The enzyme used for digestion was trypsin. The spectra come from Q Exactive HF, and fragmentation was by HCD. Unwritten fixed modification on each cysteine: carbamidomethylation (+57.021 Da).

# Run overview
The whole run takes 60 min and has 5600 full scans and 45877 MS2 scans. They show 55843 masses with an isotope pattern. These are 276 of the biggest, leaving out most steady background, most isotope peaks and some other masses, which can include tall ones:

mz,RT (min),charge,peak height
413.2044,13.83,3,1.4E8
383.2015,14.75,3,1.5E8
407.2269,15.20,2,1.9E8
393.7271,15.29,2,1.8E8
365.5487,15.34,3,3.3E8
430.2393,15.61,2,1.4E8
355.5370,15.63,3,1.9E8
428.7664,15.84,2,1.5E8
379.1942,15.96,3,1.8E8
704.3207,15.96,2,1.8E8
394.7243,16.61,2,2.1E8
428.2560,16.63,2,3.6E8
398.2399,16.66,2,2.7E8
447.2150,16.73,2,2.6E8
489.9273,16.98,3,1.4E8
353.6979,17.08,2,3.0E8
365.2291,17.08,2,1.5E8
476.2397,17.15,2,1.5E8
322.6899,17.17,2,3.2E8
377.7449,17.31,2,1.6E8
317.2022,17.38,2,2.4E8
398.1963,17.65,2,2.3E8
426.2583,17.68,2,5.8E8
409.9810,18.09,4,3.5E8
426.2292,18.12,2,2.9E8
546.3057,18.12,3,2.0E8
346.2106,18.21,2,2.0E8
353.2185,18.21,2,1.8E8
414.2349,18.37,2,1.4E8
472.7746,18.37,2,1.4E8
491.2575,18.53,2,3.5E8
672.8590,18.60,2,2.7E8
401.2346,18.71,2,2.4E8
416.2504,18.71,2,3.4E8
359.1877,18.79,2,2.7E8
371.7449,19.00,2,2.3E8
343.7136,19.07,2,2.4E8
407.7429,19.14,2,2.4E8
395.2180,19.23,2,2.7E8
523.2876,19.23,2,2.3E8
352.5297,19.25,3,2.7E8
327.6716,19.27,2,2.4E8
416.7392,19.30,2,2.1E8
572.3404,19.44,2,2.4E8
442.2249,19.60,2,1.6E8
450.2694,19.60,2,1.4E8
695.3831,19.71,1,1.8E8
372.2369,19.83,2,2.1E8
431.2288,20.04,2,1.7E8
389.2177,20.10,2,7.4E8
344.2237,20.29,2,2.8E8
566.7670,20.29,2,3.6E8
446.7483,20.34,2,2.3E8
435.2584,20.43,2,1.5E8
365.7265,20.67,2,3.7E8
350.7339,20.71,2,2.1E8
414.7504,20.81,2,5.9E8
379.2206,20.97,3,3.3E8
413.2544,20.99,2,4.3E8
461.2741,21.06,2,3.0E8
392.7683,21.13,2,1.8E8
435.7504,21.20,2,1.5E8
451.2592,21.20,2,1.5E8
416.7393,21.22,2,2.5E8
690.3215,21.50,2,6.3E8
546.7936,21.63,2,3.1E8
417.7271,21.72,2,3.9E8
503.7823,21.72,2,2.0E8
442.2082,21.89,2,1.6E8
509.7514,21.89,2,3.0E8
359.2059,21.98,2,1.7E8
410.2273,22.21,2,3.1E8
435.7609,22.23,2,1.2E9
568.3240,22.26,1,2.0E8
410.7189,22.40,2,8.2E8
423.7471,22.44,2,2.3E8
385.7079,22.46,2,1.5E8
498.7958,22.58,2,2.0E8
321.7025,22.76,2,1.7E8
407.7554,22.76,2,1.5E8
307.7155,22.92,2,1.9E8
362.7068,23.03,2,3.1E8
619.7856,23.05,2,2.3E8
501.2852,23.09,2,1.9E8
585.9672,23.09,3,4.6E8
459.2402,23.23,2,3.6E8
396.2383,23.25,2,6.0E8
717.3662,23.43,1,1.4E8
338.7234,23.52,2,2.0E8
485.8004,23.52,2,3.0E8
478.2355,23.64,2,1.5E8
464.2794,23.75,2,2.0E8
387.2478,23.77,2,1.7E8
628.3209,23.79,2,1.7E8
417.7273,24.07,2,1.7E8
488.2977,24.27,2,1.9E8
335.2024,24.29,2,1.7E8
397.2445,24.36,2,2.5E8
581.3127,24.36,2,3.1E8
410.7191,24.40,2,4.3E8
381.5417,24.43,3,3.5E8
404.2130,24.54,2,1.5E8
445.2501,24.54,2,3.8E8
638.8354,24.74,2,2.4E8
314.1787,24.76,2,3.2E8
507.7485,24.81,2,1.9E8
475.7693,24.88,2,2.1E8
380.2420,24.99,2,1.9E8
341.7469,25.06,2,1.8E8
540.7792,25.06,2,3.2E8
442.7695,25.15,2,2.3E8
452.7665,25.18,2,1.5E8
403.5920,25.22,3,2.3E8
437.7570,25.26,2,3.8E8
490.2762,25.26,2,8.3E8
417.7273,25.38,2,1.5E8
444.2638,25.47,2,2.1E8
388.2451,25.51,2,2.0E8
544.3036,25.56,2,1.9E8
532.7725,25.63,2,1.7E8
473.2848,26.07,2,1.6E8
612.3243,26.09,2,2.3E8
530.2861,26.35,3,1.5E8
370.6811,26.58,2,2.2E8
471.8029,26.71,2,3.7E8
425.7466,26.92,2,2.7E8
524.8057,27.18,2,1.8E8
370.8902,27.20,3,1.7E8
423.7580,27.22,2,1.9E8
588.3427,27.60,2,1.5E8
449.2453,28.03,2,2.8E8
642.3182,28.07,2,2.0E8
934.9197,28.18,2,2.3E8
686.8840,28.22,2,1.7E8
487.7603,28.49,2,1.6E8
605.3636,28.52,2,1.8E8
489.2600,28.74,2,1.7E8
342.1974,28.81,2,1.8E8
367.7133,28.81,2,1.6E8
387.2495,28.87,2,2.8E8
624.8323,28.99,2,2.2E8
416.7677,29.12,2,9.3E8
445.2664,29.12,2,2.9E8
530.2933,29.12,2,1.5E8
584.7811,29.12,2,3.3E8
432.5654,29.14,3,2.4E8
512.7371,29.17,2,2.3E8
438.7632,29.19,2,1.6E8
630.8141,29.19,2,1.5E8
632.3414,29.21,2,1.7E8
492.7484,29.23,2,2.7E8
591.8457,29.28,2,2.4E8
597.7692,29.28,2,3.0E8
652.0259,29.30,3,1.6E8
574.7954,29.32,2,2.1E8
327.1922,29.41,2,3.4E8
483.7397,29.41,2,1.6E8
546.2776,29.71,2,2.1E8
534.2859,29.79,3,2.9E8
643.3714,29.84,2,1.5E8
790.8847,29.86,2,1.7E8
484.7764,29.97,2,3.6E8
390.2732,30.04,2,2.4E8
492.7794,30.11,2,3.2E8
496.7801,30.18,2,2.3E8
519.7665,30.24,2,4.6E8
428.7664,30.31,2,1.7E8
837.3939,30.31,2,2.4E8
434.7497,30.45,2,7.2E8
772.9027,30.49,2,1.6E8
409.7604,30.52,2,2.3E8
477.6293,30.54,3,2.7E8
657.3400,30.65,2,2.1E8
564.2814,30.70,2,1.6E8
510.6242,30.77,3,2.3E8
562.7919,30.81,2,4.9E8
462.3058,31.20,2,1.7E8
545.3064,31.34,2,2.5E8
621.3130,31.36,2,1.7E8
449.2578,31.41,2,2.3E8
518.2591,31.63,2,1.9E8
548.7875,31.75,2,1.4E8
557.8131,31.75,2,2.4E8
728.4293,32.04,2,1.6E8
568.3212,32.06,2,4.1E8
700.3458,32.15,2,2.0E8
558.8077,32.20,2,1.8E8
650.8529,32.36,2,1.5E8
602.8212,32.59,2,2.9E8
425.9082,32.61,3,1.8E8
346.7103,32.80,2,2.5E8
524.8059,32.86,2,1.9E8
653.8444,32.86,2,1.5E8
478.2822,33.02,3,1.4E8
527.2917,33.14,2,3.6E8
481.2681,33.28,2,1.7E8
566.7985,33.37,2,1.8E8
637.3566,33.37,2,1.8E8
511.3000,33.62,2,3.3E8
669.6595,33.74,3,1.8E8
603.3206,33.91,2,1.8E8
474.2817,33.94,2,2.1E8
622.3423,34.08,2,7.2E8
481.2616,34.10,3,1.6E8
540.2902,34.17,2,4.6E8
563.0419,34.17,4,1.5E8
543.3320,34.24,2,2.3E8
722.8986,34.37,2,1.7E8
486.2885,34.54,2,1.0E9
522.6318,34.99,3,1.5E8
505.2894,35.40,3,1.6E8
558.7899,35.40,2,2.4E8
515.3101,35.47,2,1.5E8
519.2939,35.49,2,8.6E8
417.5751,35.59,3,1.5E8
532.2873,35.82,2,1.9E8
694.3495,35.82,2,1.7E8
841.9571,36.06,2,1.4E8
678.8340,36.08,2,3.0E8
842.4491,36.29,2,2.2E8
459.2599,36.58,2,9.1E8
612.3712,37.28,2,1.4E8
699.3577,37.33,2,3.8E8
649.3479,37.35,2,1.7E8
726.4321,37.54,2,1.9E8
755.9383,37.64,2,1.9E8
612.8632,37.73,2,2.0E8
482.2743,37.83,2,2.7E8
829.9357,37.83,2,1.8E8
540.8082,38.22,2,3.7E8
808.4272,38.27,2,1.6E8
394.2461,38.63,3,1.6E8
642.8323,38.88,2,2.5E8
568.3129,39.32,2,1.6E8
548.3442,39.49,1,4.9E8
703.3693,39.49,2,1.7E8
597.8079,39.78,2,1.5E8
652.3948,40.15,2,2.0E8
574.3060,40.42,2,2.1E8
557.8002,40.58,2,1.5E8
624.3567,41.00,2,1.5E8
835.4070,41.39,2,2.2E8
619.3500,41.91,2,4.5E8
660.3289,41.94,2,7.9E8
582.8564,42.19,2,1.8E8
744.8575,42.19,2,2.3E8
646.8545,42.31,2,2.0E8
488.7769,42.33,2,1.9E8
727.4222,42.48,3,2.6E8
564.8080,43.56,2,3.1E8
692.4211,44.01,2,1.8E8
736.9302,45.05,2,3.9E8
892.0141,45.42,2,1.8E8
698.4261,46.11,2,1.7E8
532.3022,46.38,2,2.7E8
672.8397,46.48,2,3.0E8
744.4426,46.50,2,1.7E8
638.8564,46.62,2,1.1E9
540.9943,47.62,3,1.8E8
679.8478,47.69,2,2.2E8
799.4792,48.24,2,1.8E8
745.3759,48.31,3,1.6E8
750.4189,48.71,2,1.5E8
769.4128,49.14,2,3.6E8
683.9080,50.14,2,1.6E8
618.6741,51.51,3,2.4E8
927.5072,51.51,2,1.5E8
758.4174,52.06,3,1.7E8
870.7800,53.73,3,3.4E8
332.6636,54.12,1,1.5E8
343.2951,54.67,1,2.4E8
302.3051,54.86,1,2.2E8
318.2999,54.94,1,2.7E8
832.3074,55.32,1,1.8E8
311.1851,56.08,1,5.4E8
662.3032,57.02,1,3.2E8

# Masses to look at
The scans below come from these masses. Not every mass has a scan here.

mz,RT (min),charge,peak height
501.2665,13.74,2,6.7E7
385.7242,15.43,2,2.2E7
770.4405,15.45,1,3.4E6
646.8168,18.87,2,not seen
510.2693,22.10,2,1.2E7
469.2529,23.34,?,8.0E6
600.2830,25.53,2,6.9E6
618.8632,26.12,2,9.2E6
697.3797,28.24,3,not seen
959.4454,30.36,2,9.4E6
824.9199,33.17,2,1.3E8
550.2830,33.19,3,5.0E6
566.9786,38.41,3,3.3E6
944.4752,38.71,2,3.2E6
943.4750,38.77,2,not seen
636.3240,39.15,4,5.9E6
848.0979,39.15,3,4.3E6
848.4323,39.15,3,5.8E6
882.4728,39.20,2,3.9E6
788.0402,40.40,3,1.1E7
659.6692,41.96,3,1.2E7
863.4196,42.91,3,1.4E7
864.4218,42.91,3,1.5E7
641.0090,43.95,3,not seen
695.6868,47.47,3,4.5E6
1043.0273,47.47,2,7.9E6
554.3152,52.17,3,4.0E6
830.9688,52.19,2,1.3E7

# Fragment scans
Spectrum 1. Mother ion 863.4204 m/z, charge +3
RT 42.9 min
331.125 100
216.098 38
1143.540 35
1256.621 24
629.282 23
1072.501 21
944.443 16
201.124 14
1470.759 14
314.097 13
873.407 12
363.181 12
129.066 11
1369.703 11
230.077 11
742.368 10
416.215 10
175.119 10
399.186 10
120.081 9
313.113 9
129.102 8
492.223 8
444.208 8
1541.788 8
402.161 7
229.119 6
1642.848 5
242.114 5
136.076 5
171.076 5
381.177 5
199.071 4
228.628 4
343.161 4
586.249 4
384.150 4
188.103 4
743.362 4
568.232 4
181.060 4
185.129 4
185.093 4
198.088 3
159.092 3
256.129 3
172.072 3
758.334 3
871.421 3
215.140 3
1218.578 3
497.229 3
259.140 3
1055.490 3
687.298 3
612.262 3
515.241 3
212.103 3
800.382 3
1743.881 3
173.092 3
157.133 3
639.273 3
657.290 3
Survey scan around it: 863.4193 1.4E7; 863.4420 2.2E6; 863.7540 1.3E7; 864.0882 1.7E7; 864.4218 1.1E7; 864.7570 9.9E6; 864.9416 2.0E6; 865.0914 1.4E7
Sequences that fit: {"TNDIAGDGTTTATLLAQAMIHEGMR": "near certain"}
What each peak is: y1 +R at 175.12; y3 +GM at 363.18; y4 +E at 492.22; y5 +H at 629.28; y6 +I at 742.37; y7 +M at 873.41; y8 +A at 944.44; y9 +Q at 1072.50; y10 +A at 1143.54; y11 +L at 1256.62; y12 +L at 1369.70; y13 +T at 1470.76; y14 +A at 1541.79; y15 +T at 1642.85; y16 +T at 1743.88; b2 +TN at 216.10; b3 +D at 331.13; b4 +I at 444.21; b5 +A at 515.24; b7 +GD at 687.30; y5-NH3 at 612.26; b2-H2O at 198.09; b2-NH3 at 199.07; b3-H2O at 313.11; b3-NH3 at 314.10; b5-H2O at 497.23; a2 at 188.10; a4 at 416.22; int(AG) at 129.07; int(IA-CO) at 157.13; int(TA) at 173.09; int(IA) at 185.13; int(DI-CO) at 201.12; int(TL) at 215.14; int(DI) at 229.12; int(ND) at 230.08; int(NDI) at 343.16

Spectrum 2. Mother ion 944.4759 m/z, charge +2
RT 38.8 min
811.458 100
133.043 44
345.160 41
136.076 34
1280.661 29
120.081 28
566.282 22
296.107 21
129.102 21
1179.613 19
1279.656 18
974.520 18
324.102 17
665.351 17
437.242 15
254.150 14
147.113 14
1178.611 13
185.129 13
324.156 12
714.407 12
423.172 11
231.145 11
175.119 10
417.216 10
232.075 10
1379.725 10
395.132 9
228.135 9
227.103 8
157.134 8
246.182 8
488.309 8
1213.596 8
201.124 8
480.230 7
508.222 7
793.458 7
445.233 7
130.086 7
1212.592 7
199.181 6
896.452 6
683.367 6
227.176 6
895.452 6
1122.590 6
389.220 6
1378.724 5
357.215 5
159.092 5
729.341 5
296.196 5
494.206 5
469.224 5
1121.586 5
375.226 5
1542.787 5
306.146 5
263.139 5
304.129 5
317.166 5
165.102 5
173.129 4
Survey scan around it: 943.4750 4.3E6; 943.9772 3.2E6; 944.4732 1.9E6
Sequences that fit: {"LACYVTGFYPPEIEVK as its M+2 isotope": "near certain"}
What each peak is: y1 +K at 147.11; y2 +V at 246.18; y3 +E at 375.23; y4 +I at 488.31; y6 +PE at 714.41; y7 +P at 811.46; y8 +Y at 974.52; y9 +F at 1121.59; y10 +G at 1178.61; y11 +T at 1279.66; y12 +V at 1378.72; b2 +LA at 185.13; b3 +C at 345.16; b4 +Y at 508.22; y1-H2O at 129.10; y1-NH3 at 130.09; y3-H2O at 357.22; a2 at 157.13; a3 at 317.17; a4 at 480.23; int(VT-CO) at 173.13; int(VT) at 201.12; int(PE) at 227.10; int(AC) at 232.08; int(YV) at 263.14; int(CY-CO) at 296.11; int(TGF) at 306.15; int(CY) at 324.10; int(PPE) at 324.16; int(CYV) at 423.17; int(PPEI) at 437.24; int(ACYV) at 494.21; int(PPEIE) at 566.28; int(PPEIEV) at 665.35; Imm-F at 120.08; Imm-C(cam) at 133.04; Imm-Y at 136.08; y9 13C at 1122.59; y10 13C at 1179.61; y11 13C at 1280.66; y12 13C at 1379.73

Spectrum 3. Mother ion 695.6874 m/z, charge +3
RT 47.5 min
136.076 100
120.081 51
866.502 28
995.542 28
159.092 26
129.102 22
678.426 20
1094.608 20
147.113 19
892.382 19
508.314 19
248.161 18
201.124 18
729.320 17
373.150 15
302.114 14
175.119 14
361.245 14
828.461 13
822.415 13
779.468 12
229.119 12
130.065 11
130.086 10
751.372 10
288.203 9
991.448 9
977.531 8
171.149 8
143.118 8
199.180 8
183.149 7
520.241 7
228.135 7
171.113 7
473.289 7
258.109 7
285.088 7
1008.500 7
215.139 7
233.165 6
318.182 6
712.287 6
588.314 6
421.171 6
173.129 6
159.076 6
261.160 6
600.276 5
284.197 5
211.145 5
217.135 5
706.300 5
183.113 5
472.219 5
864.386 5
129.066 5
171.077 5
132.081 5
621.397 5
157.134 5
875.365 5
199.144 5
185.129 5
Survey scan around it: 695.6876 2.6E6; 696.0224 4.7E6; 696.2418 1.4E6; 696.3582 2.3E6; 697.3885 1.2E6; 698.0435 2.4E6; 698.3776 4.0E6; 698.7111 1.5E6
Sequences that fit: {"WDAVGAEYVVESTGLFLTK": "near certain"}
What each peak is: y1 +K at 147.11; y2 +T at 248.16; y3 +L at 361.25; y4 +F at 508.31; y5 +L at 621.40; y7 +TG at 779.47; y8 +S at 866.50; y9 +E at 995.54; y10 +V at 1094.61; b2 +WD at 302.11; b3 +A at 373.15; b4 +V at 472.22; b6 +GA at 600.28; b7 +E at 729.32; b8 +Y at 892.38; b9 +V at 991.45; y1-H2O at 129.10; y1-NH3 at 130.09; y9-H2O at 977.53; a8 at 864.39; int(GA) at 129.07; int(AV-CO) at 143.12; int(TG) at 159.08; int(AV) at 171.11; int(VV-CO) at 171.15; int(VV) at 199.14; int(VE-CO) at 201.12; int(LT) at 215.14; int(AVG) at 228.14; int(VE) at 229.12; int(LF-CO) at 233.17; int(GAE) at 258.11; int(LF) at 261.16; int(GLF) at 318.18; int(GAEY) at 421.17; Imm-F at 120.08; Imm-Y at 136.08; Imm-W at 159.09

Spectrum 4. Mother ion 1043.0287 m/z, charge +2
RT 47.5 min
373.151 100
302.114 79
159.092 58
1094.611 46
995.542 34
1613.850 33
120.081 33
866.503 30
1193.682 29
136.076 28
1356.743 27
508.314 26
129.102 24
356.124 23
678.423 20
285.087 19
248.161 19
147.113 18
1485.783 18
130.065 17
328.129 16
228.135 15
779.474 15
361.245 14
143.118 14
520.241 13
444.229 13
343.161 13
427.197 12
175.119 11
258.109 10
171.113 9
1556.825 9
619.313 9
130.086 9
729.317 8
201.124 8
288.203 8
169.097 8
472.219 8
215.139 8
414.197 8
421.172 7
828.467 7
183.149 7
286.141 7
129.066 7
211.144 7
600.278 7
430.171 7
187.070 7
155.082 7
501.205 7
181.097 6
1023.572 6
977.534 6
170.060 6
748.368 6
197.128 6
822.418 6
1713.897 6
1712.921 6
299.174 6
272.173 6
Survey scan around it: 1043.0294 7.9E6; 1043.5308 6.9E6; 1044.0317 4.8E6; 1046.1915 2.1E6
Same neutral mass as scan 3, at another charge and at about the same time. The peaks in common include that scan's y1, y2, y3, y4, y7, y8, y9 and y10.
Sequences that fit: {"WDAVGAEYVVESTGLFLTK": "near certain"}
What each peak is: y1 +K at 147.11; y2 +T at 248.16; y3 +L at 361.25; y4 +F at 508.31; y6 +GL at 678.42; y7 +T at 779.47; y8 +S at 866.50; y9 +E at 995.54; y10 +V at 1094.61; y11 +V at 1193.68; y12 +Y at 1356.74; y13 +E at 1485.78; y14 +A at 1556.83; y15 +G at 1613.85; y16 +V at 1712.92; b2 +WD at 302.11; b3 +A at 373.15; b4 +V at 472.22; b6 +GA at 600.28; b7 +E at 729.32; y1-H2O at 129.10; y1-NH3 at 130.09; y9-H2O at 977.53; int(GA) at 129.07; int(AV-CO) at 143.12; int(AV) at 171.11; int(DA) at 187.07; int(LT-H2O) at 197.13; int(LT) at 215.14; int(AVG) at 228.14; int(GAE) at 258.11; int(DAV) at 286.14; int(AVGA) at 299.17; int(DAVG) at 343.16; int(GAEY) at 421.17; Imm-F at 120.08; Imm-Y at 136.08; Imm-W at 159.09

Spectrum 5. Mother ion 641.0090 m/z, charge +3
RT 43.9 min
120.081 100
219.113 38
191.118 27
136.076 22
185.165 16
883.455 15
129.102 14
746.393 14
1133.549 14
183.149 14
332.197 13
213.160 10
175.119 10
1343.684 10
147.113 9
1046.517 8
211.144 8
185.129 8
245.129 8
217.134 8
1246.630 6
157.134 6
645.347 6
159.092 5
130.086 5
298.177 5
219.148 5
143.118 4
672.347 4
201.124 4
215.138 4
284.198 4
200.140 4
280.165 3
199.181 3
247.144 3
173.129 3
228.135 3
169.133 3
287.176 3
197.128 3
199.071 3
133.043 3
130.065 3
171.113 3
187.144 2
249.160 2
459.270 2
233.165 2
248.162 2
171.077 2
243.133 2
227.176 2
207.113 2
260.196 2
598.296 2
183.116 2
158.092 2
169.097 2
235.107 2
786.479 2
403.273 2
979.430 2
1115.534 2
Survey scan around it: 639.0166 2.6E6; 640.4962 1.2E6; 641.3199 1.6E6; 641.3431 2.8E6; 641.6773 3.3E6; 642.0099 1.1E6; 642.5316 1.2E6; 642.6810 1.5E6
Sequences that fit: {"FALVFPLSYHTWNGIR": "near certain"}
What each peak is: y1 +R at 175.12; y4 +NGI at 459.27; y5 +W at 645.35; y6 +T at 746.39; y7 +H at 883.46; y8 +Y at 1046.52; y9 +S at 1133.55; y10 +L at 1246.63; y11 +P at 1343.68; y11 2+ at 672.35; b2 +FA at 219.11; b3 +L at 332.20; y1-NH3 at 158.09; y9-H2O at 1115.53; a2 at 191.12; int(GI-CO) at 143.12; int(AL-CO) at 157.13; int(GI) at 171.11; int(LS-CO) at 173.13; int(PL-CO) at 183.15; int(AL) at 185.13; int(LV-CO) at 185.17; int(LS) at 201.12; int(PL) at 211.14; int(LV) at 213.16; int(FP-CO) at 217.13; int(VF-CO) at 219.15; int(FP) at 245.13; int(VF) at 247.14; int(PLS-H2O) at 280.17; int(ALV) at 284.20; int(PLS) at 298.18; int(PLSYH) at 598.30; Imm-F at 120.08; Imm-Y at 136.08; Imm-W at 159.09

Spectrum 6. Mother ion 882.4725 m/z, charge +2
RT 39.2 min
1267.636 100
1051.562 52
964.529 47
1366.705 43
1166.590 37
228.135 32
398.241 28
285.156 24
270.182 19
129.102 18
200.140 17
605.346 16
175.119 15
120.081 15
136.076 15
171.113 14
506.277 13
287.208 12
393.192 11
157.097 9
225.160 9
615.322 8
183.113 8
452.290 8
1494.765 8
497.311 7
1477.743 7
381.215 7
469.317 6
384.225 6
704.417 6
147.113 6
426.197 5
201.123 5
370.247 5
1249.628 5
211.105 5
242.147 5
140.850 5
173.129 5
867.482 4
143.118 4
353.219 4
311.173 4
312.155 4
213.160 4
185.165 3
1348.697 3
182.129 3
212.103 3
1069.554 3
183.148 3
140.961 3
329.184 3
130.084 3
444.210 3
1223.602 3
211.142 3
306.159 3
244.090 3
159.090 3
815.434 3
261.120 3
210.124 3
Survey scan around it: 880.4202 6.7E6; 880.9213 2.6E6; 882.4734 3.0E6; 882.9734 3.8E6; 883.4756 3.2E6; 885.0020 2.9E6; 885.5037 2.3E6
Sequences that fit: {"LGVQVTDSPYVVLSMR": "near certain"}
What each peak is: y1 +R at 175.12; y2 +M at 306.16; y3 +S at 393.19; y4 +L at 506.28; y5 +V at 605.35; y6 +V at 704.42; y7 +Y at 867.48; y8 +P at 964.53; y9 +S at 1051.56; y10 +D at 1166.59; y11 +T at 1267.64; y12 +V at 1366.71; y13 +Q at 1494.77; b2 +LG at 171.11; b3 +V at 270.18; b4 +Q at 398.24; b5 +V at 497.31; y11-H2O at 1249.63; y12-H2O at 1348.70; y13-NH3 at 1477.74; b4-NH3 at 381.22; a2 at 143.12; a4 at 370.25; a5 at 469.32; int(GV-CO) at 129.10; int(GV) at 157.10; int(VT-CO) at 173.13; int(VT-H2O) at 183.11; int(VL-CO) at 185.17; int(VQ-CO) at 200.14; int(VT) at 201.12; int(VL) at 213.16; int(VQ) at 228.14; int(GVQ) at 285.16; int(QVT-H2O) at 311.17; int(QVT) at 329.18; int(GVQV) at 384.23; int(QVTD) at 444.21; Imm-Y at 136.08

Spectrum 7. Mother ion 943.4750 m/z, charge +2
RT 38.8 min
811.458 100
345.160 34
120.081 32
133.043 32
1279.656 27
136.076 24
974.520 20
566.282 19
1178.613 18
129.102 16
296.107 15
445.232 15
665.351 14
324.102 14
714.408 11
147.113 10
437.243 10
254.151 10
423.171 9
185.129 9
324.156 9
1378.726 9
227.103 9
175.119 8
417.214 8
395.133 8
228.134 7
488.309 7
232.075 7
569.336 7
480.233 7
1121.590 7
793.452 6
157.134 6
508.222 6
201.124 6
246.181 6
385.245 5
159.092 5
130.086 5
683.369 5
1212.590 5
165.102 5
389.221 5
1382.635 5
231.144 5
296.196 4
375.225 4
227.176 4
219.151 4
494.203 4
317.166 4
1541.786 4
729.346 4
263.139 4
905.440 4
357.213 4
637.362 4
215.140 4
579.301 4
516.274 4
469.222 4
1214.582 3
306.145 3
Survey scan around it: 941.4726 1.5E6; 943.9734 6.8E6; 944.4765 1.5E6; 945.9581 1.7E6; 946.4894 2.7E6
Sequences that fit: {"LACYVTGFYPPEIEVK": "near certain"}
What each peak is: y1 +K at 147.11; y2 +V at 246.18; y3 +E at 375.23; y4 +I at 488.31; y6 +PE at 714.41; y7 +P at 811.46; y8 +Y at 974.52; y9 +F at 1121.59; y10 +G at 1178.61; y11 +T at 1279.66; y12 +V at 1378.73; y13 +Y at 1541.79; b2 +LA at 185.13; b3 +C at 345.16; b4 +Y at 508.22; y1-H2O at 129.10; y1-NH3 at 130.09; y3-H2O at 357.21; y7-H2O at 793.45; a2 at 157.13; a3 at 317.17; int(VT) at 201.12; int(PE) at 227.10; int(AC) at 232.08; int(YV) at 263.14; int(CY-CO) at 296.11; int(TGF) at 306.15; int(CY) at 324.10; int(PPE) at 324.16; int(CYV) at 423.17; int(PPEI) at 437.24; int(PPEIE) at 566.28; int(PPEIEV) at 665.35; Imm-F at 120.08; Imm-C(cam) at 133.04; Imm-Y at 136.08

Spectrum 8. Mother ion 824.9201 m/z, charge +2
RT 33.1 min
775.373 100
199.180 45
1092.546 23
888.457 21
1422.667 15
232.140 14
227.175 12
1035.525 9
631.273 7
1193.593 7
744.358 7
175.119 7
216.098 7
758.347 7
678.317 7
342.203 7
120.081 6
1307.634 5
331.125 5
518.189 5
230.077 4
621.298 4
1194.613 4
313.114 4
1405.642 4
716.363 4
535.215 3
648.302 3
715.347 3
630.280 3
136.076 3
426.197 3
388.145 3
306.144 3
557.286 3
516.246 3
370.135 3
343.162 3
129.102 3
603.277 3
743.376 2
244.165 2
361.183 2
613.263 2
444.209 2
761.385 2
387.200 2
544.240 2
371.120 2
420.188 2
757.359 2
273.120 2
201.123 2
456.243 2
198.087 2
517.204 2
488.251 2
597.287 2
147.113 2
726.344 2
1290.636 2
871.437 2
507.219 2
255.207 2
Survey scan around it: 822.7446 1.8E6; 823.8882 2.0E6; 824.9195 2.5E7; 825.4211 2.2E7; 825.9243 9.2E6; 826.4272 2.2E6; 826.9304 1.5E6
Sequences that fit: {"IIDNTGFLPGPYEGR": "near certain"}
What each peak is: y1 +R at 175.12; y2 +G at 232.14; y3 +E at 361.18; y5 +PY at 621.30; y6 +G at 678.32; y7 +P at 775.37; y8 +L at 888.46; y9 +F at 1035.53; y10 +G at 1092.55; y11 +T at 1193.59; y12 +N at 1307.63; y13 +D at 1422.67; b2 +II at 227.18; b3 +D at 342.20; b4 +N at 456.24; b7 +TGF at 761.39; y4-NH3 at 507.22; y7-H2O at 757.36; y7-NH3 at 758.35; y8-NH3 at 871.44; y13-NH3 at 1405.64; b6-NH3 at 597.29; b7-H2O at 743.38; b7-NH3 at 744.36; a2 at 199.18; int(NT-H2O) at 198.09; int(NT) at 216.10; int(DN) at 230.08; int(NTG) at 273.12; int(TGF) at 306.14; int(DNT-H2O) at 313.11; int(DNT) at 331.13; int(IDN) at 343.16; int(DNTG) at 388.15; int(NTGF) at 420.19; int(IDNT) at 444.21; int(PGPYE) at 544.24; Imm-F at 120.08; Imm-Y at 136.08

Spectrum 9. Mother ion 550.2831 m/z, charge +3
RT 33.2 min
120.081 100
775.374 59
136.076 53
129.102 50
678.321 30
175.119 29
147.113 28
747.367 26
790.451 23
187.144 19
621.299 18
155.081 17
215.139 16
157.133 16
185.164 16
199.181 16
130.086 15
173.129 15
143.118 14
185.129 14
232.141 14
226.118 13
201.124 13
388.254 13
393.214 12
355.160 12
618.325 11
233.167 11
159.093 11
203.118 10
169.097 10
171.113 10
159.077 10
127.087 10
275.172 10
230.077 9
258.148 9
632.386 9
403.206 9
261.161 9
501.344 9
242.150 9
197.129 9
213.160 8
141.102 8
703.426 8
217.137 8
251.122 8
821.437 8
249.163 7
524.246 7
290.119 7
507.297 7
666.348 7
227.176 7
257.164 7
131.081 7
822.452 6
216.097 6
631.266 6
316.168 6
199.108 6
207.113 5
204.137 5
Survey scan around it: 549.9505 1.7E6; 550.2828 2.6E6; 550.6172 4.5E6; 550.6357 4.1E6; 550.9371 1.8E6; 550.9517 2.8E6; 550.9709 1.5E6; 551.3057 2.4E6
The same neutral mass as scan 8, in a different charge state and at about the same time. Shared peaks include scan 8's b2, y1, y2, y5, y6 and y7.
Sequences that fit: {"IIDNTGFLPGPYEGR": "near certain"}
What each peak is: y1 +R at 175.12; y2 +G at 232.14; y4 +YE at 524.25; y5 +P at 621.30; y6 +G at 678.32; y7 +P at 775.37; b2 +II at 227.18; a2 at 199.18; Imm-F at 120.08; Imm-Y at 136.08

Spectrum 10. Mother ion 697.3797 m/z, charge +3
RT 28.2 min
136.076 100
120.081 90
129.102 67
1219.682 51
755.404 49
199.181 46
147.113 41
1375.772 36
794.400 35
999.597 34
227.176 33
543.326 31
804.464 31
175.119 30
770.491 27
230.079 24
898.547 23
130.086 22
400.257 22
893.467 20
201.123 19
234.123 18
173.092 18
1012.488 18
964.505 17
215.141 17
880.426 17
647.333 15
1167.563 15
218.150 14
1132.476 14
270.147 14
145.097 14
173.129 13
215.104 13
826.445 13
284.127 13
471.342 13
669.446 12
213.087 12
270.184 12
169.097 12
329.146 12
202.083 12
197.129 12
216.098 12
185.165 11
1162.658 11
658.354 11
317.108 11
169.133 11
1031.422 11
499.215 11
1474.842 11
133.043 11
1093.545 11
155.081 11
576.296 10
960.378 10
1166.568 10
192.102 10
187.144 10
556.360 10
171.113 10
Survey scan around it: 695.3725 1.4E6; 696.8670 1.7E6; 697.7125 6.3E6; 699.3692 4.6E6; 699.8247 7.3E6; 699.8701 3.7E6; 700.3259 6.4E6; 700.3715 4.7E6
Sequences that fit: {"VN[Deamidated]NSSLVGVGYTQTLRPGVK": "very likely"}
What each peak is: y1 +K at 147.11; y4 +PGV at 400.26; y5 +R at 556.36; y6 +L at 669.45; y7 +T at 770.49; y8 +Q at 898.55; y9 +T at 999.60; y10 +Y at 1162.66; y11 +G at 1219.68; y13 +GV at 1375.77; y14 +V at 1474.84; b2 +VN[Deamidated] at 215.10; b3 +N at 329.15; y1-H2O at 129.10; y1-NH3 at 130.09; int(LVG) at 270.18; int(N[Deamidated]NS) at 317.11; Imm-Y at 136.08

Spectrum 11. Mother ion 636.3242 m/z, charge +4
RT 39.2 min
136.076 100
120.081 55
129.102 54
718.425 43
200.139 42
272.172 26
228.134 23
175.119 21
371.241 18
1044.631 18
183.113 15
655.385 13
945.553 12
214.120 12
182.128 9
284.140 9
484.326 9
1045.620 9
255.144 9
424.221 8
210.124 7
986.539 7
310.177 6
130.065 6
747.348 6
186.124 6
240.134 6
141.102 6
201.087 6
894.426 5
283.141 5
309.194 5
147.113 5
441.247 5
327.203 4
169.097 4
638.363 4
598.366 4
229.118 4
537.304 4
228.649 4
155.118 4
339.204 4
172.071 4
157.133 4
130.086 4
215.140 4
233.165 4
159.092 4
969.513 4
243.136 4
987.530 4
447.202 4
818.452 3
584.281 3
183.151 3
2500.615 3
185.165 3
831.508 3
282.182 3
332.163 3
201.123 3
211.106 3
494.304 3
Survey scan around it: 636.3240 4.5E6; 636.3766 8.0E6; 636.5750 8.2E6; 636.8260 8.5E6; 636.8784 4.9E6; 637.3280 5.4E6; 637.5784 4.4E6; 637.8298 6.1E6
Sequences that fit: {"DGKPWYFLEEKYPAYGNLVPR": "near certain"}
What each peak is: y1 +R at 175.12; y2 +P at 272.17; y3 +V at 371.24; y3 2+ at 186.12; y4 +L at 484.33; y5 +N at 598.37; y6 +G at 655.39; y7 +Y at 818.45; y9 +PA at 986.54; b5 at 584.28; b6 +Y at 747.35; y2-NH3 at 255.14; y6-NH3 at 638.36; y9-NH3 at 969.51; b3-H2O at 283.14; int(PA-CO) at 141.10; int(PA) at 169.10; int(GN) at 172.07; int(NL-CO) at 200.14; int(LE-CO) at 215.14; int(NL) at 228.13; int(LE) at 243.14; int(PW) at 284.14; int(NLV) at 327.20; int(YPA) at 332.16; int(YFL) at 424.22; int(PWY) at 447.20; Imm-F at 120.08; Imm-Y at 136.08; Imm-W at 159.09

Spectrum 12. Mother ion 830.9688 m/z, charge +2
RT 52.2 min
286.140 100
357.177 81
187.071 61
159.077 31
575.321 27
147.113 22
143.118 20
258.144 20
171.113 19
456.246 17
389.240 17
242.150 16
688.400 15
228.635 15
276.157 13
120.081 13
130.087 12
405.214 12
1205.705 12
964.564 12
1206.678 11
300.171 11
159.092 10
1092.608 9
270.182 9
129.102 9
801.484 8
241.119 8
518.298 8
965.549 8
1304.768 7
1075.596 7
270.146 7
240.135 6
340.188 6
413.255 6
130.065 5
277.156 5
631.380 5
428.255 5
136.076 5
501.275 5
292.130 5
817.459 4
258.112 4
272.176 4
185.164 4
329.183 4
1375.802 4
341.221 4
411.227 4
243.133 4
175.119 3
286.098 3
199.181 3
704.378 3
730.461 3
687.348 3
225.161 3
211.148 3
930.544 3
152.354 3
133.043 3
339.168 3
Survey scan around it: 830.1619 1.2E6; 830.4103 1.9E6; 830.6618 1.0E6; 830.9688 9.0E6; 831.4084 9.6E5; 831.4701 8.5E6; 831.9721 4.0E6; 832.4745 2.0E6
Sequences that fit: {"DAVAVIQYLLWLEK": "near certain"}
What each peak is: y1 +K at 147.11; y2 +E at 276.16; y3 +L at 389.24; y4 +W at 575.32; y5 +L at 688.40; y6 +L at 801.48; y7 +Y at 964.56; y8 +Q at 1092.61; y9 +I at 1205.71; y10 +V at 1304.77; y11 +A at 1375.80; b2 +DA at 187.07; b3 +V at 286.14; b4 +A at 357.18; b5 +V at 456.25; y1-H2O at 129.10; y1-NH3 at 130.09; y8-NH3 at 1075.60; b4-H2O at 339.17; a2 at 159.08; a3 at 258.14; a4 at 329.18; int(AV-CO) at 143.12; int(AV) at 171.11; int(IQ) at 242.15; int(LE) at 243.13; int(VAV) at 270.18; int(LW-CO) at 272.18; int(YL) at 277.16; int(QY) at 292.13; int(LW) at 300.17; int(VIQ) at 341.22; int(IQY) at 405.21; int(LLW) at 413.26; int(IQYL) at 518.30; Imm-Y at 136.08; Imm-W at 159.09

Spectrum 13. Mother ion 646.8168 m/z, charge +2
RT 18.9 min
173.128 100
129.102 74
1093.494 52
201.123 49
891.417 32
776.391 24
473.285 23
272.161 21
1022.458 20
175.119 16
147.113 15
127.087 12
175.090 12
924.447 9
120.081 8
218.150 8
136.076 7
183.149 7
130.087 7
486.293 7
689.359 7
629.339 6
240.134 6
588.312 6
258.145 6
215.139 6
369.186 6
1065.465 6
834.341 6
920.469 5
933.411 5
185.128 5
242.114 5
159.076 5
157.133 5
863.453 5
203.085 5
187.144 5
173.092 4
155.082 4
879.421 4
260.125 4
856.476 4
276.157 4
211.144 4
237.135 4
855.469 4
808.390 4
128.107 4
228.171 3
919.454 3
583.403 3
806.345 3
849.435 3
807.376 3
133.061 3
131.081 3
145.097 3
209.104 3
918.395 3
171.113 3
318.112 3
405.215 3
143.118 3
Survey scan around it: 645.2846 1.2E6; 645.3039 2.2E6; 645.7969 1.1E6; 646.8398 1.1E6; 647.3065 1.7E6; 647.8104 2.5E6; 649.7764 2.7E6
Sequences that fit: {"KVFGEYEAHVN": "toss-up"}
What each peak is: y1 +N at 133.06; y3 +HV at 369.19; y8 at 918.40; y9 +F at 1065.47; b2 +KV at 228.17; b8 at 924.45; b2-NH3 at 211.14; Imm-F at 120.08; Imm-Y at 136.08

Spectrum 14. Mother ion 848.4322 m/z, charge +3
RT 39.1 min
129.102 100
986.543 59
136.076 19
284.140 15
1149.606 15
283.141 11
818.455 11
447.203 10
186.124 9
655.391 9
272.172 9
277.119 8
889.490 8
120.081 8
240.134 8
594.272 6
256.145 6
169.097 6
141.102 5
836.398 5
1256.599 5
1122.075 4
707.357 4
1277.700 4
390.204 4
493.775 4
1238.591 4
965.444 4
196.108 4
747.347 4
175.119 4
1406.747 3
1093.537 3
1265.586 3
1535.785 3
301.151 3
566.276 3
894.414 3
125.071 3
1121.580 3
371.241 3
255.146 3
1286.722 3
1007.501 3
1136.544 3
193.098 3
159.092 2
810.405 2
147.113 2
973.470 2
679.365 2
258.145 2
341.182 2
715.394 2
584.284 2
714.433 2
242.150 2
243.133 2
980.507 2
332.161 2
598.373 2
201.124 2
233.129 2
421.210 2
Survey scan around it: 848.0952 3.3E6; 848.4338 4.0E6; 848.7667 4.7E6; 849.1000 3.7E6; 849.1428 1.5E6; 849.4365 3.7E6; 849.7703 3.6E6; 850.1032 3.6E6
Sequences that fit: {"DGKPWYFLEEKYPAYGNLVPR as its M+1 isotope": "near certain"}
What each peak is: y1 +R at 175.12; y2 +P at 272.17; y3 +V at 371.24; y3 2+ at 186.12; y5 +NL at 598.37; y6 +G at 655.39; y7 +Y at 818.46; y8 +A at 889.49; y9 +P at 986.54; y9 2+ at 493.78; y10 +Y at 1149.61; y11 +K at 1277.70; y12 +E at 1406.75; y13 +E at 1535.79; y18 2+ at 1121.58; b3 +DGK at 301.15; b5 +PW at 584.28; b6 +Y at 747.35; b7 +F at 894.41; b8 +L at 1007.50; b9 +E at 1136.54; b10 +E at 1265.59; y2-NH3 at 255.15; b3-H2O at 283.14; b5-H2O at 566.28; int(PA-CO) at 141.10; int(PA) at 169.10; int(EK-H2O) at 240.13; int(LE) at 243.13; int(PW-CO) at 256.15; int(EK) at 258.15; int(PW) at 284.14; int(YPA) at 332.16; int(FLE) at 390.20; int(EKY) at 421.21; int(PWY) at 447.20; int(PWYF) at 594.27; int(PWYFL) at 707.36; int(PWYFLE) at 836.40; Imm-F at 120.08; Imm-Y at 136.08; Imm-W at 159.09; y18 2+ 13C at 1122.08

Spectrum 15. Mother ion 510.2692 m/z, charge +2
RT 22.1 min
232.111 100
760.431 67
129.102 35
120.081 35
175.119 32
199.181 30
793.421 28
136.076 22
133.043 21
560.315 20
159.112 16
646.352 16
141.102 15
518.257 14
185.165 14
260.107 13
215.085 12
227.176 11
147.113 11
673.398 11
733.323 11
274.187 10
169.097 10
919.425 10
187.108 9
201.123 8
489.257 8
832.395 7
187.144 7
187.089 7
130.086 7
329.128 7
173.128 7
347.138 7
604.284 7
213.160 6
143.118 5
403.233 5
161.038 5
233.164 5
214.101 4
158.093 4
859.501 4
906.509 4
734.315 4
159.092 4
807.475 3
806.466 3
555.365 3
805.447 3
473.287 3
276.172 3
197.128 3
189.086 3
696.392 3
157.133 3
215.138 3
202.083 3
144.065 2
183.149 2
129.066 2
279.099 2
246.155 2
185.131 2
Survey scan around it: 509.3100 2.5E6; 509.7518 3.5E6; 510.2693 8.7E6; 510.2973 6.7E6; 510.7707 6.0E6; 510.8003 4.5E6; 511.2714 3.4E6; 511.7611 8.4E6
Sequences that fit: {"CVSISNIAR": "near certain"}
What each peak is: y1 +R at 175.12; y2 +A at 246.16; y4 +NI at 473.29; y5 +S at 560.32; y6 +I at 673.40; y7 +S at 760.43; y8 +V at 859.50; b2 +CV at 260.11; b3 +S at 347.14; y1-NH3 at 158.09; b3-H2O at 329.13; a1 at 133.04; a2 at 232.11

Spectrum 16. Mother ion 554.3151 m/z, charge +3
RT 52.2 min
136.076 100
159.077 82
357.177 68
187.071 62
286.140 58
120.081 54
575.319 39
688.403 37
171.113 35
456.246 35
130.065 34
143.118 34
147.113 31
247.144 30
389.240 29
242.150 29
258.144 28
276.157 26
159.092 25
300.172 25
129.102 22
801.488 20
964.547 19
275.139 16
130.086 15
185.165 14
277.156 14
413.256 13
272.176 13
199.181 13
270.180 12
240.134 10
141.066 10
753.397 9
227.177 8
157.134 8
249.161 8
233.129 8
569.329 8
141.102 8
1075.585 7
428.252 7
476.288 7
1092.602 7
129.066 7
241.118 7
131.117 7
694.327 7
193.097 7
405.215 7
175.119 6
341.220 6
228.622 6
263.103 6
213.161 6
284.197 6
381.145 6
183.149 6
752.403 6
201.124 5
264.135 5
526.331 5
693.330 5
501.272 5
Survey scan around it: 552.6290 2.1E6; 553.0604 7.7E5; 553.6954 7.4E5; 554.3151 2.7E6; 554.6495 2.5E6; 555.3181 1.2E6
The same neutral mass as scan 12, in a different charge state and at about the same time. Shared peaks include that scan's y1, y2, y3, y4, y5, y6, y7 and y8.
Sequences that fit: {"DAVAVIQYLLWLEK": "near certain"}
What each peak is: y1 +K at 147.11; y2 +E at 276.16; y3 +L at 389.24; y4 +W at 575.32; y5 +L at 688.40; y6 +L at 801.49; y7 +Y at 964.55; y8 +Q at 1092.60; b2 +DA at 187.07; b3 +V at 286.14; b4 +A at 357.18; b5 +V at 456.25; b6 +I at 569.33; y1-H2O at 129.10; y1-NH3 at 130.09; y8-NH3 at 1075.59; a2 at 159.08; a3 at 258.14; a5 at 428.25; int(AV-CO) at 143.12; int(AV) at 171.11; int(VI-CO) at 185.17; int(LL-CO) at 199.18; int(VI) at 213.16; int(LL) at 227.18; int(IQ) at 242.15; int(YL-CO) at 249.16; int(VAV) at 270.18; int(LW-CO) at 272.18; int(YL) at 277.16; int(AVI) at 284.20; int(LW) at 300.17; int(VIQ) at 341.22; int(IQY) at 405.22; int(LLW) at 413.26; Imm-Y at 136.08; Imm-W at 159.09

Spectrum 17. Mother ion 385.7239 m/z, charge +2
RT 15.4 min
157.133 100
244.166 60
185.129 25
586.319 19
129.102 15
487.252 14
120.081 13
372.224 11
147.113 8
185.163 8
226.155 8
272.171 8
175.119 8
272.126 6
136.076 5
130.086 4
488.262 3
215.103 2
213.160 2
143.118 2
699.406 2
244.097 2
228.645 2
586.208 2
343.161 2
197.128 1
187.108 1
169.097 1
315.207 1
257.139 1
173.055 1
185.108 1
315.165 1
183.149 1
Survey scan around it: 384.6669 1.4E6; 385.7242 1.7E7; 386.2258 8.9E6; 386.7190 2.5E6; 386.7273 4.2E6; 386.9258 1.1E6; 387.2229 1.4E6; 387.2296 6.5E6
Sequences that fit: {"ALVDGAPK": "near certain"}
What each peak is: y1 +K at 147.11; y2 +P at 244.17; y3 +A at 315.21; y4 +G at 372.22; y5 +D at 487.25; y6 +V at 586.32; y7 +L at 699.41; b2 +AL at 185.13; y1-H2O at 129.10; y1-NH3 at 130.09; y2-H2O at 226.16; a2 at 157.13; int(AP) at 169.10; int(DG) at 173.06; int(LV-CO) at 185.16; int(VD-CO) at 187.11; int(LV) at 213.16; int(VD) at 215.10; int(VDG) at 272.13; int(VDGA) at 343.16

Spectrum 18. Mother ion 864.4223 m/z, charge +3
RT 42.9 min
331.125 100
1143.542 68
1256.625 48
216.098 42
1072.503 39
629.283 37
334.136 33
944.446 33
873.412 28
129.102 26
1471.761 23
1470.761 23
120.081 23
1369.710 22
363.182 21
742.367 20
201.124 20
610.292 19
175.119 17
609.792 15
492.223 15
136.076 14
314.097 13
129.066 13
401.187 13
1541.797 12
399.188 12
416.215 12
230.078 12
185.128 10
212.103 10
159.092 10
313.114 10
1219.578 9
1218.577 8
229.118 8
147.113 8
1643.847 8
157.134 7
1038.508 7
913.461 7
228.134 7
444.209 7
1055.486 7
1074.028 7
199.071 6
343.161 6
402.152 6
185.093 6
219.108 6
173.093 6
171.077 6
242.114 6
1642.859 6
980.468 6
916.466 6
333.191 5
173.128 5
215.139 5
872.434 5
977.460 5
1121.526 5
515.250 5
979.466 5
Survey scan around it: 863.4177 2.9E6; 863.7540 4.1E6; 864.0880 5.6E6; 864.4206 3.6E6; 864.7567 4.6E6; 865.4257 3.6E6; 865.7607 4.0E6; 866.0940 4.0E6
Sequences that fit: {"TNDIAGDGTTTATLLAQAMIHEGMR as its M+3 isotope": "near certain"}
What each peak is: y1 +R at 175.12; y3 +GM at 363.18; y4 +E at 492.22; y5 +H at 629.28; y6 +I at 742.37; y7 +M at 873.41; y8 +A at 944.45; y9 +Q at 1072.50; y10 +A at 1143.54; y11 +L at 1256.63; y12 +L at 1369.71; y13 +T at 1470.76; y14 +A at 1541.80; b2 +TN at 216.10; b3 +D at 331.13; b4 +I at 444.21; b5 +A at 515.25; y9-NH3 at 1055.49; b2-NH3 at 199.07; b3-H2O at 313.11; b3-NH3 at 314.10; a4 at 416.22; int(AG) at 129.07; int(IA-CO) at 157.13; int(TA) at 173.09; int(IA) at 185.13; int(DI-CO) at 201.12; int(TL) at 215.14; int(DI) at 229.12; int(ND) at 230.08; int(NDI) at 343.16; y13 13C at 1471.76

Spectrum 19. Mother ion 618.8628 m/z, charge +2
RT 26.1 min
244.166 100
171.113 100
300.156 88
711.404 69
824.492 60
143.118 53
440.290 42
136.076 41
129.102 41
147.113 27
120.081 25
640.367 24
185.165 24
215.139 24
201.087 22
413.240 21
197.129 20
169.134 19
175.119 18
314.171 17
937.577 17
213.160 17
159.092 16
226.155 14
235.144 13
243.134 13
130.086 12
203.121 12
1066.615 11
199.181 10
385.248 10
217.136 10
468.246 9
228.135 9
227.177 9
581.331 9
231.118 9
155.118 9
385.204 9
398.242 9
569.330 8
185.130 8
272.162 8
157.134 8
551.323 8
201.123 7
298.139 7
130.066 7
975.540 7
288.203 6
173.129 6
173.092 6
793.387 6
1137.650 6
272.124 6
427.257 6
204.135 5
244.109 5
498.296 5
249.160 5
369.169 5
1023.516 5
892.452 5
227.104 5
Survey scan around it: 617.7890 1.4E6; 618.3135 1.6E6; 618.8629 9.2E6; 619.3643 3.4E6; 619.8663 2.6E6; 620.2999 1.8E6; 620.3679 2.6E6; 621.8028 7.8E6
Sequences that fit: {"VAEIIAAEPVPK": "near certain"}
What each peak is: y1 +K at 147.11; y2 +P at 244.17; y4 +PV at 440.29; y5 +E at 569.33; y6 +A at 640.37; y7 +A at 711.40; y8 +I at 824.49; y9 +I at 937.58; y10 +E at 1066.62; y11 +A at 1137.65; b2 +VA at 171.11; b3 +E at 300.16; b4 +I at 413.24; y1-H2O at 129.10; y1-NH3 at 130.09; y2-H2O at 226.16; y5-H2O at 551.32; a2 at 143.12; a3 at 272.16; a4 at 385.25; int(IA-CO) at 157.13; int(PV-CO) at 169.13; int(AE-CO) at 173.09; int(IA) at 185.13; int(PV) at 197.13; int(II-CO) at 199.18; int(AE) at 201.09; int(EI-CO) at 215.14; int(EP) at 227.10; int(II) at 227.18; int(EI) at 243.13; int(AAE) at 272.12; int(AEP) at 298.14; int(AEI) at 314.17; int(AEII) at 427.26

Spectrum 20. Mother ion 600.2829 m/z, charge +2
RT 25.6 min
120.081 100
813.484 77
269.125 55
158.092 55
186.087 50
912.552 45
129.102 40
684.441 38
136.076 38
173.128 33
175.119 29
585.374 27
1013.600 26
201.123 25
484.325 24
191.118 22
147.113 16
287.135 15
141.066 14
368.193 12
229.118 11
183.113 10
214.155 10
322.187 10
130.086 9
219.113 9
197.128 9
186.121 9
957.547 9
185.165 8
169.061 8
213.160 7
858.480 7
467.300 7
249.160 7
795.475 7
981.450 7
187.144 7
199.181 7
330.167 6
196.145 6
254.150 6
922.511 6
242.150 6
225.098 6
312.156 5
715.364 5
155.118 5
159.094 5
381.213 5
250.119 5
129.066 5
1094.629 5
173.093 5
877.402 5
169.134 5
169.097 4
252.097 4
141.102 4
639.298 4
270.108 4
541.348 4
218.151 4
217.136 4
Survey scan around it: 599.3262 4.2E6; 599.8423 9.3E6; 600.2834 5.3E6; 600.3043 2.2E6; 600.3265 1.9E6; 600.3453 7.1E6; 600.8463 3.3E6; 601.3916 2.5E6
Sequences that fit: {"FANDLEEYAK": "near certain"}
What each peak is: y1 +K at 147.11; y2 +A at 218.15; y3 +Y at 381.21; y5 +EE at 639.30; y8 +NDL at 981.45; b2 +FA at 219.11; y1-H2O at 129.10; y1-NH3 at 130.09; y2-NH3 at 201.12; a2 at 191.12; Imm-F at 120.08; Imm-Y at 136.08
Further peaks fit a co-eluting peptide: NATVEVTPVLR/2 at m/z 599.84, with y1 at 175.12; b2 at 186.09; b3 at 287.14; y4 at 484.33; y5 at 585.37; y6 at 684.44; b7 at 715.36; y7 at 813.48; y8 at 912.55; y9 at 1013.60

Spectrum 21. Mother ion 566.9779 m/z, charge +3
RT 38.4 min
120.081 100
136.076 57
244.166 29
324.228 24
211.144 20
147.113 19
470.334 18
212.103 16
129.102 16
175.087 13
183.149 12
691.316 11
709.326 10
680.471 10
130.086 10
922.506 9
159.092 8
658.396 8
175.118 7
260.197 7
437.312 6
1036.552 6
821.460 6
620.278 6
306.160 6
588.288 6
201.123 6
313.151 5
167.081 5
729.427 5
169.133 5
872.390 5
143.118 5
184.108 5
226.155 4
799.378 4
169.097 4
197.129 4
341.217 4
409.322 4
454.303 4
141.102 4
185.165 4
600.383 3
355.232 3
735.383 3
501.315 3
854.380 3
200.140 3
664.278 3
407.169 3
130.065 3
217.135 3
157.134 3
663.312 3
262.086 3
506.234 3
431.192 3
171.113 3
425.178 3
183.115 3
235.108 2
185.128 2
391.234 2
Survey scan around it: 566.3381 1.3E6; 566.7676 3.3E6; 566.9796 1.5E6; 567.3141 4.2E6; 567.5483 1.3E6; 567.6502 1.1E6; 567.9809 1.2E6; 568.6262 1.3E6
Sequences that fit: {"ETGHVNAYFPLLIPK": "near certain"}
What each peak is: y1 +K at 147.11; y2 +P at 244.17; y4 +LI at 470.33; y6 +PL at 680.47; b4 at 425.18; b7 +VNA at 709.33; b8 +Y at 872.39; y1-H2O at 129.10; y1-NH3 at 130.09; y2-H2O at 226.16; b4-H2O at 407.17; b5-H2O at 506.23; b6-H2O at 620.28; b7-H2O at 691.32; b8-H2O at 854.38; int(PL-CO) at 183.15; int(PL) at 211.14; int(AY) at 235.11; int(PLL) at 324.23; int(PLLI) at 437.31; Imm-F at 120.08; Imm-Y at 136.08

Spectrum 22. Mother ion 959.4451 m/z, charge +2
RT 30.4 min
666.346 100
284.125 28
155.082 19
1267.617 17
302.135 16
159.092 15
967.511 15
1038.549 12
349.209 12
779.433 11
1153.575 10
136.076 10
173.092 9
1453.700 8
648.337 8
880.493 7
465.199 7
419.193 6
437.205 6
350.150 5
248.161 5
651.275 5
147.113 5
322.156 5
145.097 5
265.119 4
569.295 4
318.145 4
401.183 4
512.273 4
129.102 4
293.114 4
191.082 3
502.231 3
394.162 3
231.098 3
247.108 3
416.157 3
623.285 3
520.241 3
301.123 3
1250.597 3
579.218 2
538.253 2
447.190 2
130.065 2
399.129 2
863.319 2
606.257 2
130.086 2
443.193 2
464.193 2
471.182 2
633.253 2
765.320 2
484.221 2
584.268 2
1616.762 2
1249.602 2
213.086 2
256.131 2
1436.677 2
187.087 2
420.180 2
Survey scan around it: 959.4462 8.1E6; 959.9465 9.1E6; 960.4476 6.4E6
Sequences that fit: {"ATEYWNDASTLPGYTTK": "near certain"}
What each peak is: y1 +K at 147.11; y2 +T at 248.16; y3 +T at 349.21; y4 +Y at 512.27; y5 +G at 569.30; y6 +P at 666.35; y7 +L at 779.43; y9 +ST at 967.51; y10 +A at 1038.55; y11 +D at 1153.58; y12 +N at 1267.62; y13 +W at 1453.70; y14 +Y at 1616.76; b2 +AT at 173.09; b3 +E at 302.14; b4 +Y at 465.20; b5 +W at 651.28; b6 +N at 765.32; y1-H2O at 129.10; y1-NH3 at 130.09; y6-H2O at 648.34; y12-H2O at 1249.60; y12-NH3 at 1250.60; y13-NH3 at 1436.68; b2-H2O at 155.08; b3-H2O at 284.13; b4-H2O at 447.19; b7-NH3 at 863.32; a2 at 145.10; a4 at 437.21; a5 at 623.29; int(TE-H2O) at 213.09; int(TE) at 231.10; int(YT-H2O) at 247.11; int(YT) at 265.12; int(EY) at 293.11; int(PGY) at 318.15; int(YW-CO) at 322.16; int(YW) at 350.15; int(TEY) at 394.16; int(WND) at 416.16; int(PGYT) at 419.19; int(YWN) at 464.19; int(PGYTT) at 520.24; int(YWND) at 579.22; Imm-Y at 136.08; Imm-W at 159.09

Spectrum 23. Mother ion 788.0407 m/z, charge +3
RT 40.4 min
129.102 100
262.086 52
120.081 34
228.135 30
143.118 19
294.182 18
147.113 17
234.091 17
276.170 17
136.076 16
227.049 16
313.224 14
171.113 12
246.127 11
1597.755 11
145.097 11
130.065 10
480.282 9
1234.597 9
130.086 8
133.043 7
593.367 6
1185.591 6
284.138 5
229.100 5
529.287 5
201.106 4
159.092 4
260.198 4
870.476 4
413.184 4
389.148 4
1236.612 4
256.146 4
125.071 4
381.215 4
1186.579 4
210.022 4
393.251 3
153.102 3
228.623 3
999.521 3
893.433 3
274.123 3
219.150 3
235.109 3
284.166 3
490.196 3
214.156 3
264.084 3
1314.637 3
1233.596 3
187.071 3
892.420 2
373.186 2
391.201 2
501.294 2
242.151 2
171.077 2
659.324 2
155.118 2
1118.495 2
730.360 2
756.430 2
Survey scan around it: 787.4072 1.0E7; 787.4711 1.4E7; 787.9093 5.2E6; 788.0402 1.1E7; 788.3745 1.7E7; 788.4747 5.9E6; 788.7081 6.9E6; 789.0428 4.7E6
Sequences that fit: {"TCIDFKPWEGEENYISVFK": "near certain"}
What each peak is: y1 +K at 147.11; y2 +F at 294.18; y3 +V at 393.25; y4 +S at 480.28; y5 +I at 593.37; y6 +Y at 756.43; y7 +N at 870.48; y8 +E at 999.52; y10 +GE at 1185.59; y11 +E at 1314.64; y13 +PW at 1597.76; b2 +TC at 262.09; b4 +ID at 490.20; y1-H2O at 129.10; y1-NH3 at 130.09; y2-H2O at 276.17; a2 at 234.09; int(CID) at 389.15; int(DFK) at 391.20; int(PWE) at 413.18; Imm-F at 120.08; Imm-C(cam) at 133.04; Imm-Y at 136.08; Imm-W at 159.09

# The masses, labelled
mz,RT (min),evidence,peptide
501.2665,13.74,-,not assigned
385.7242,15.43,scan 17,ALVDGAPK
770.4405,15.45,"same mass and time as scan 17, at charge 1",ALVDGAPK
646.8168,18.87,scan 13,KVFGEYEAHVN (uncertain)
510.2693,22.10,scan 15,CVSISNIAR
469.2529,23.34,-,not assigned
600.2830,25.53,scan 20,FANDLEEYAK
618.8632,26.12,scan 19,VAEIIAAEPVPK
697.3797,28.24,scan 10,VN[Deamidated]NSSLVGVGYTQTLRPGVK
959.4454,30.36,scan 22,ATEYWNDASTLPGYTTK
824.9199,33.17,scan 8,IIDNTGFLPGPYEGR
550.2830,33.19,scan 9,IIDNTGFLPGPYEGR
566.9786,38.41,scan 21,ETGHVNAYFPLLIPK
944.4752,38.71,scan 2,LACYVTGFYPPEIEVK as its M+2 isotope
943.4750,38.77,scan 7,LACYVTGFYPPEIEVK
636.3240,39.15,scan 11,DGKPWYFLEEKYPAYGNLVPR
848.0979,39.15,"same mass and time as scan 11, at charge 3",DGKPWYFLEEKYPAYGNLVPR
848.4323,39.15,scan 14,DGKPWYFLEEKYPAYGNLVPR as its M+1 isotope
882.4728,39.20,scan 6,LGVQVTDSPYVVLSMR
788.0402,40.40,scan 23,TCIDFKPWEGEENYISVFK
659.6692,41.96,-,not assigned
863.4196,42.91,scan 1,TNDIAGDGTTTATLLAQAMIHEGMR
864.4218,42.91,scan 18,TNDIAGDGTTTATLLAQAMIHEGMR as its M+3 isotope
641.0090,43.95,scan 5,FALVFPLSYHTWNGIR
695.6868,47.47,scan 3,WDAVGAEYVVESTGLFLTK
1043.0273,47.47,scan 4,WDAVGAEYVVESTGLFLTK
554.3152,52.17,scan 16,DAVAVIQYLLWLEK
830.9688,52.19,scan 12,DAVAVIQYLLWLEK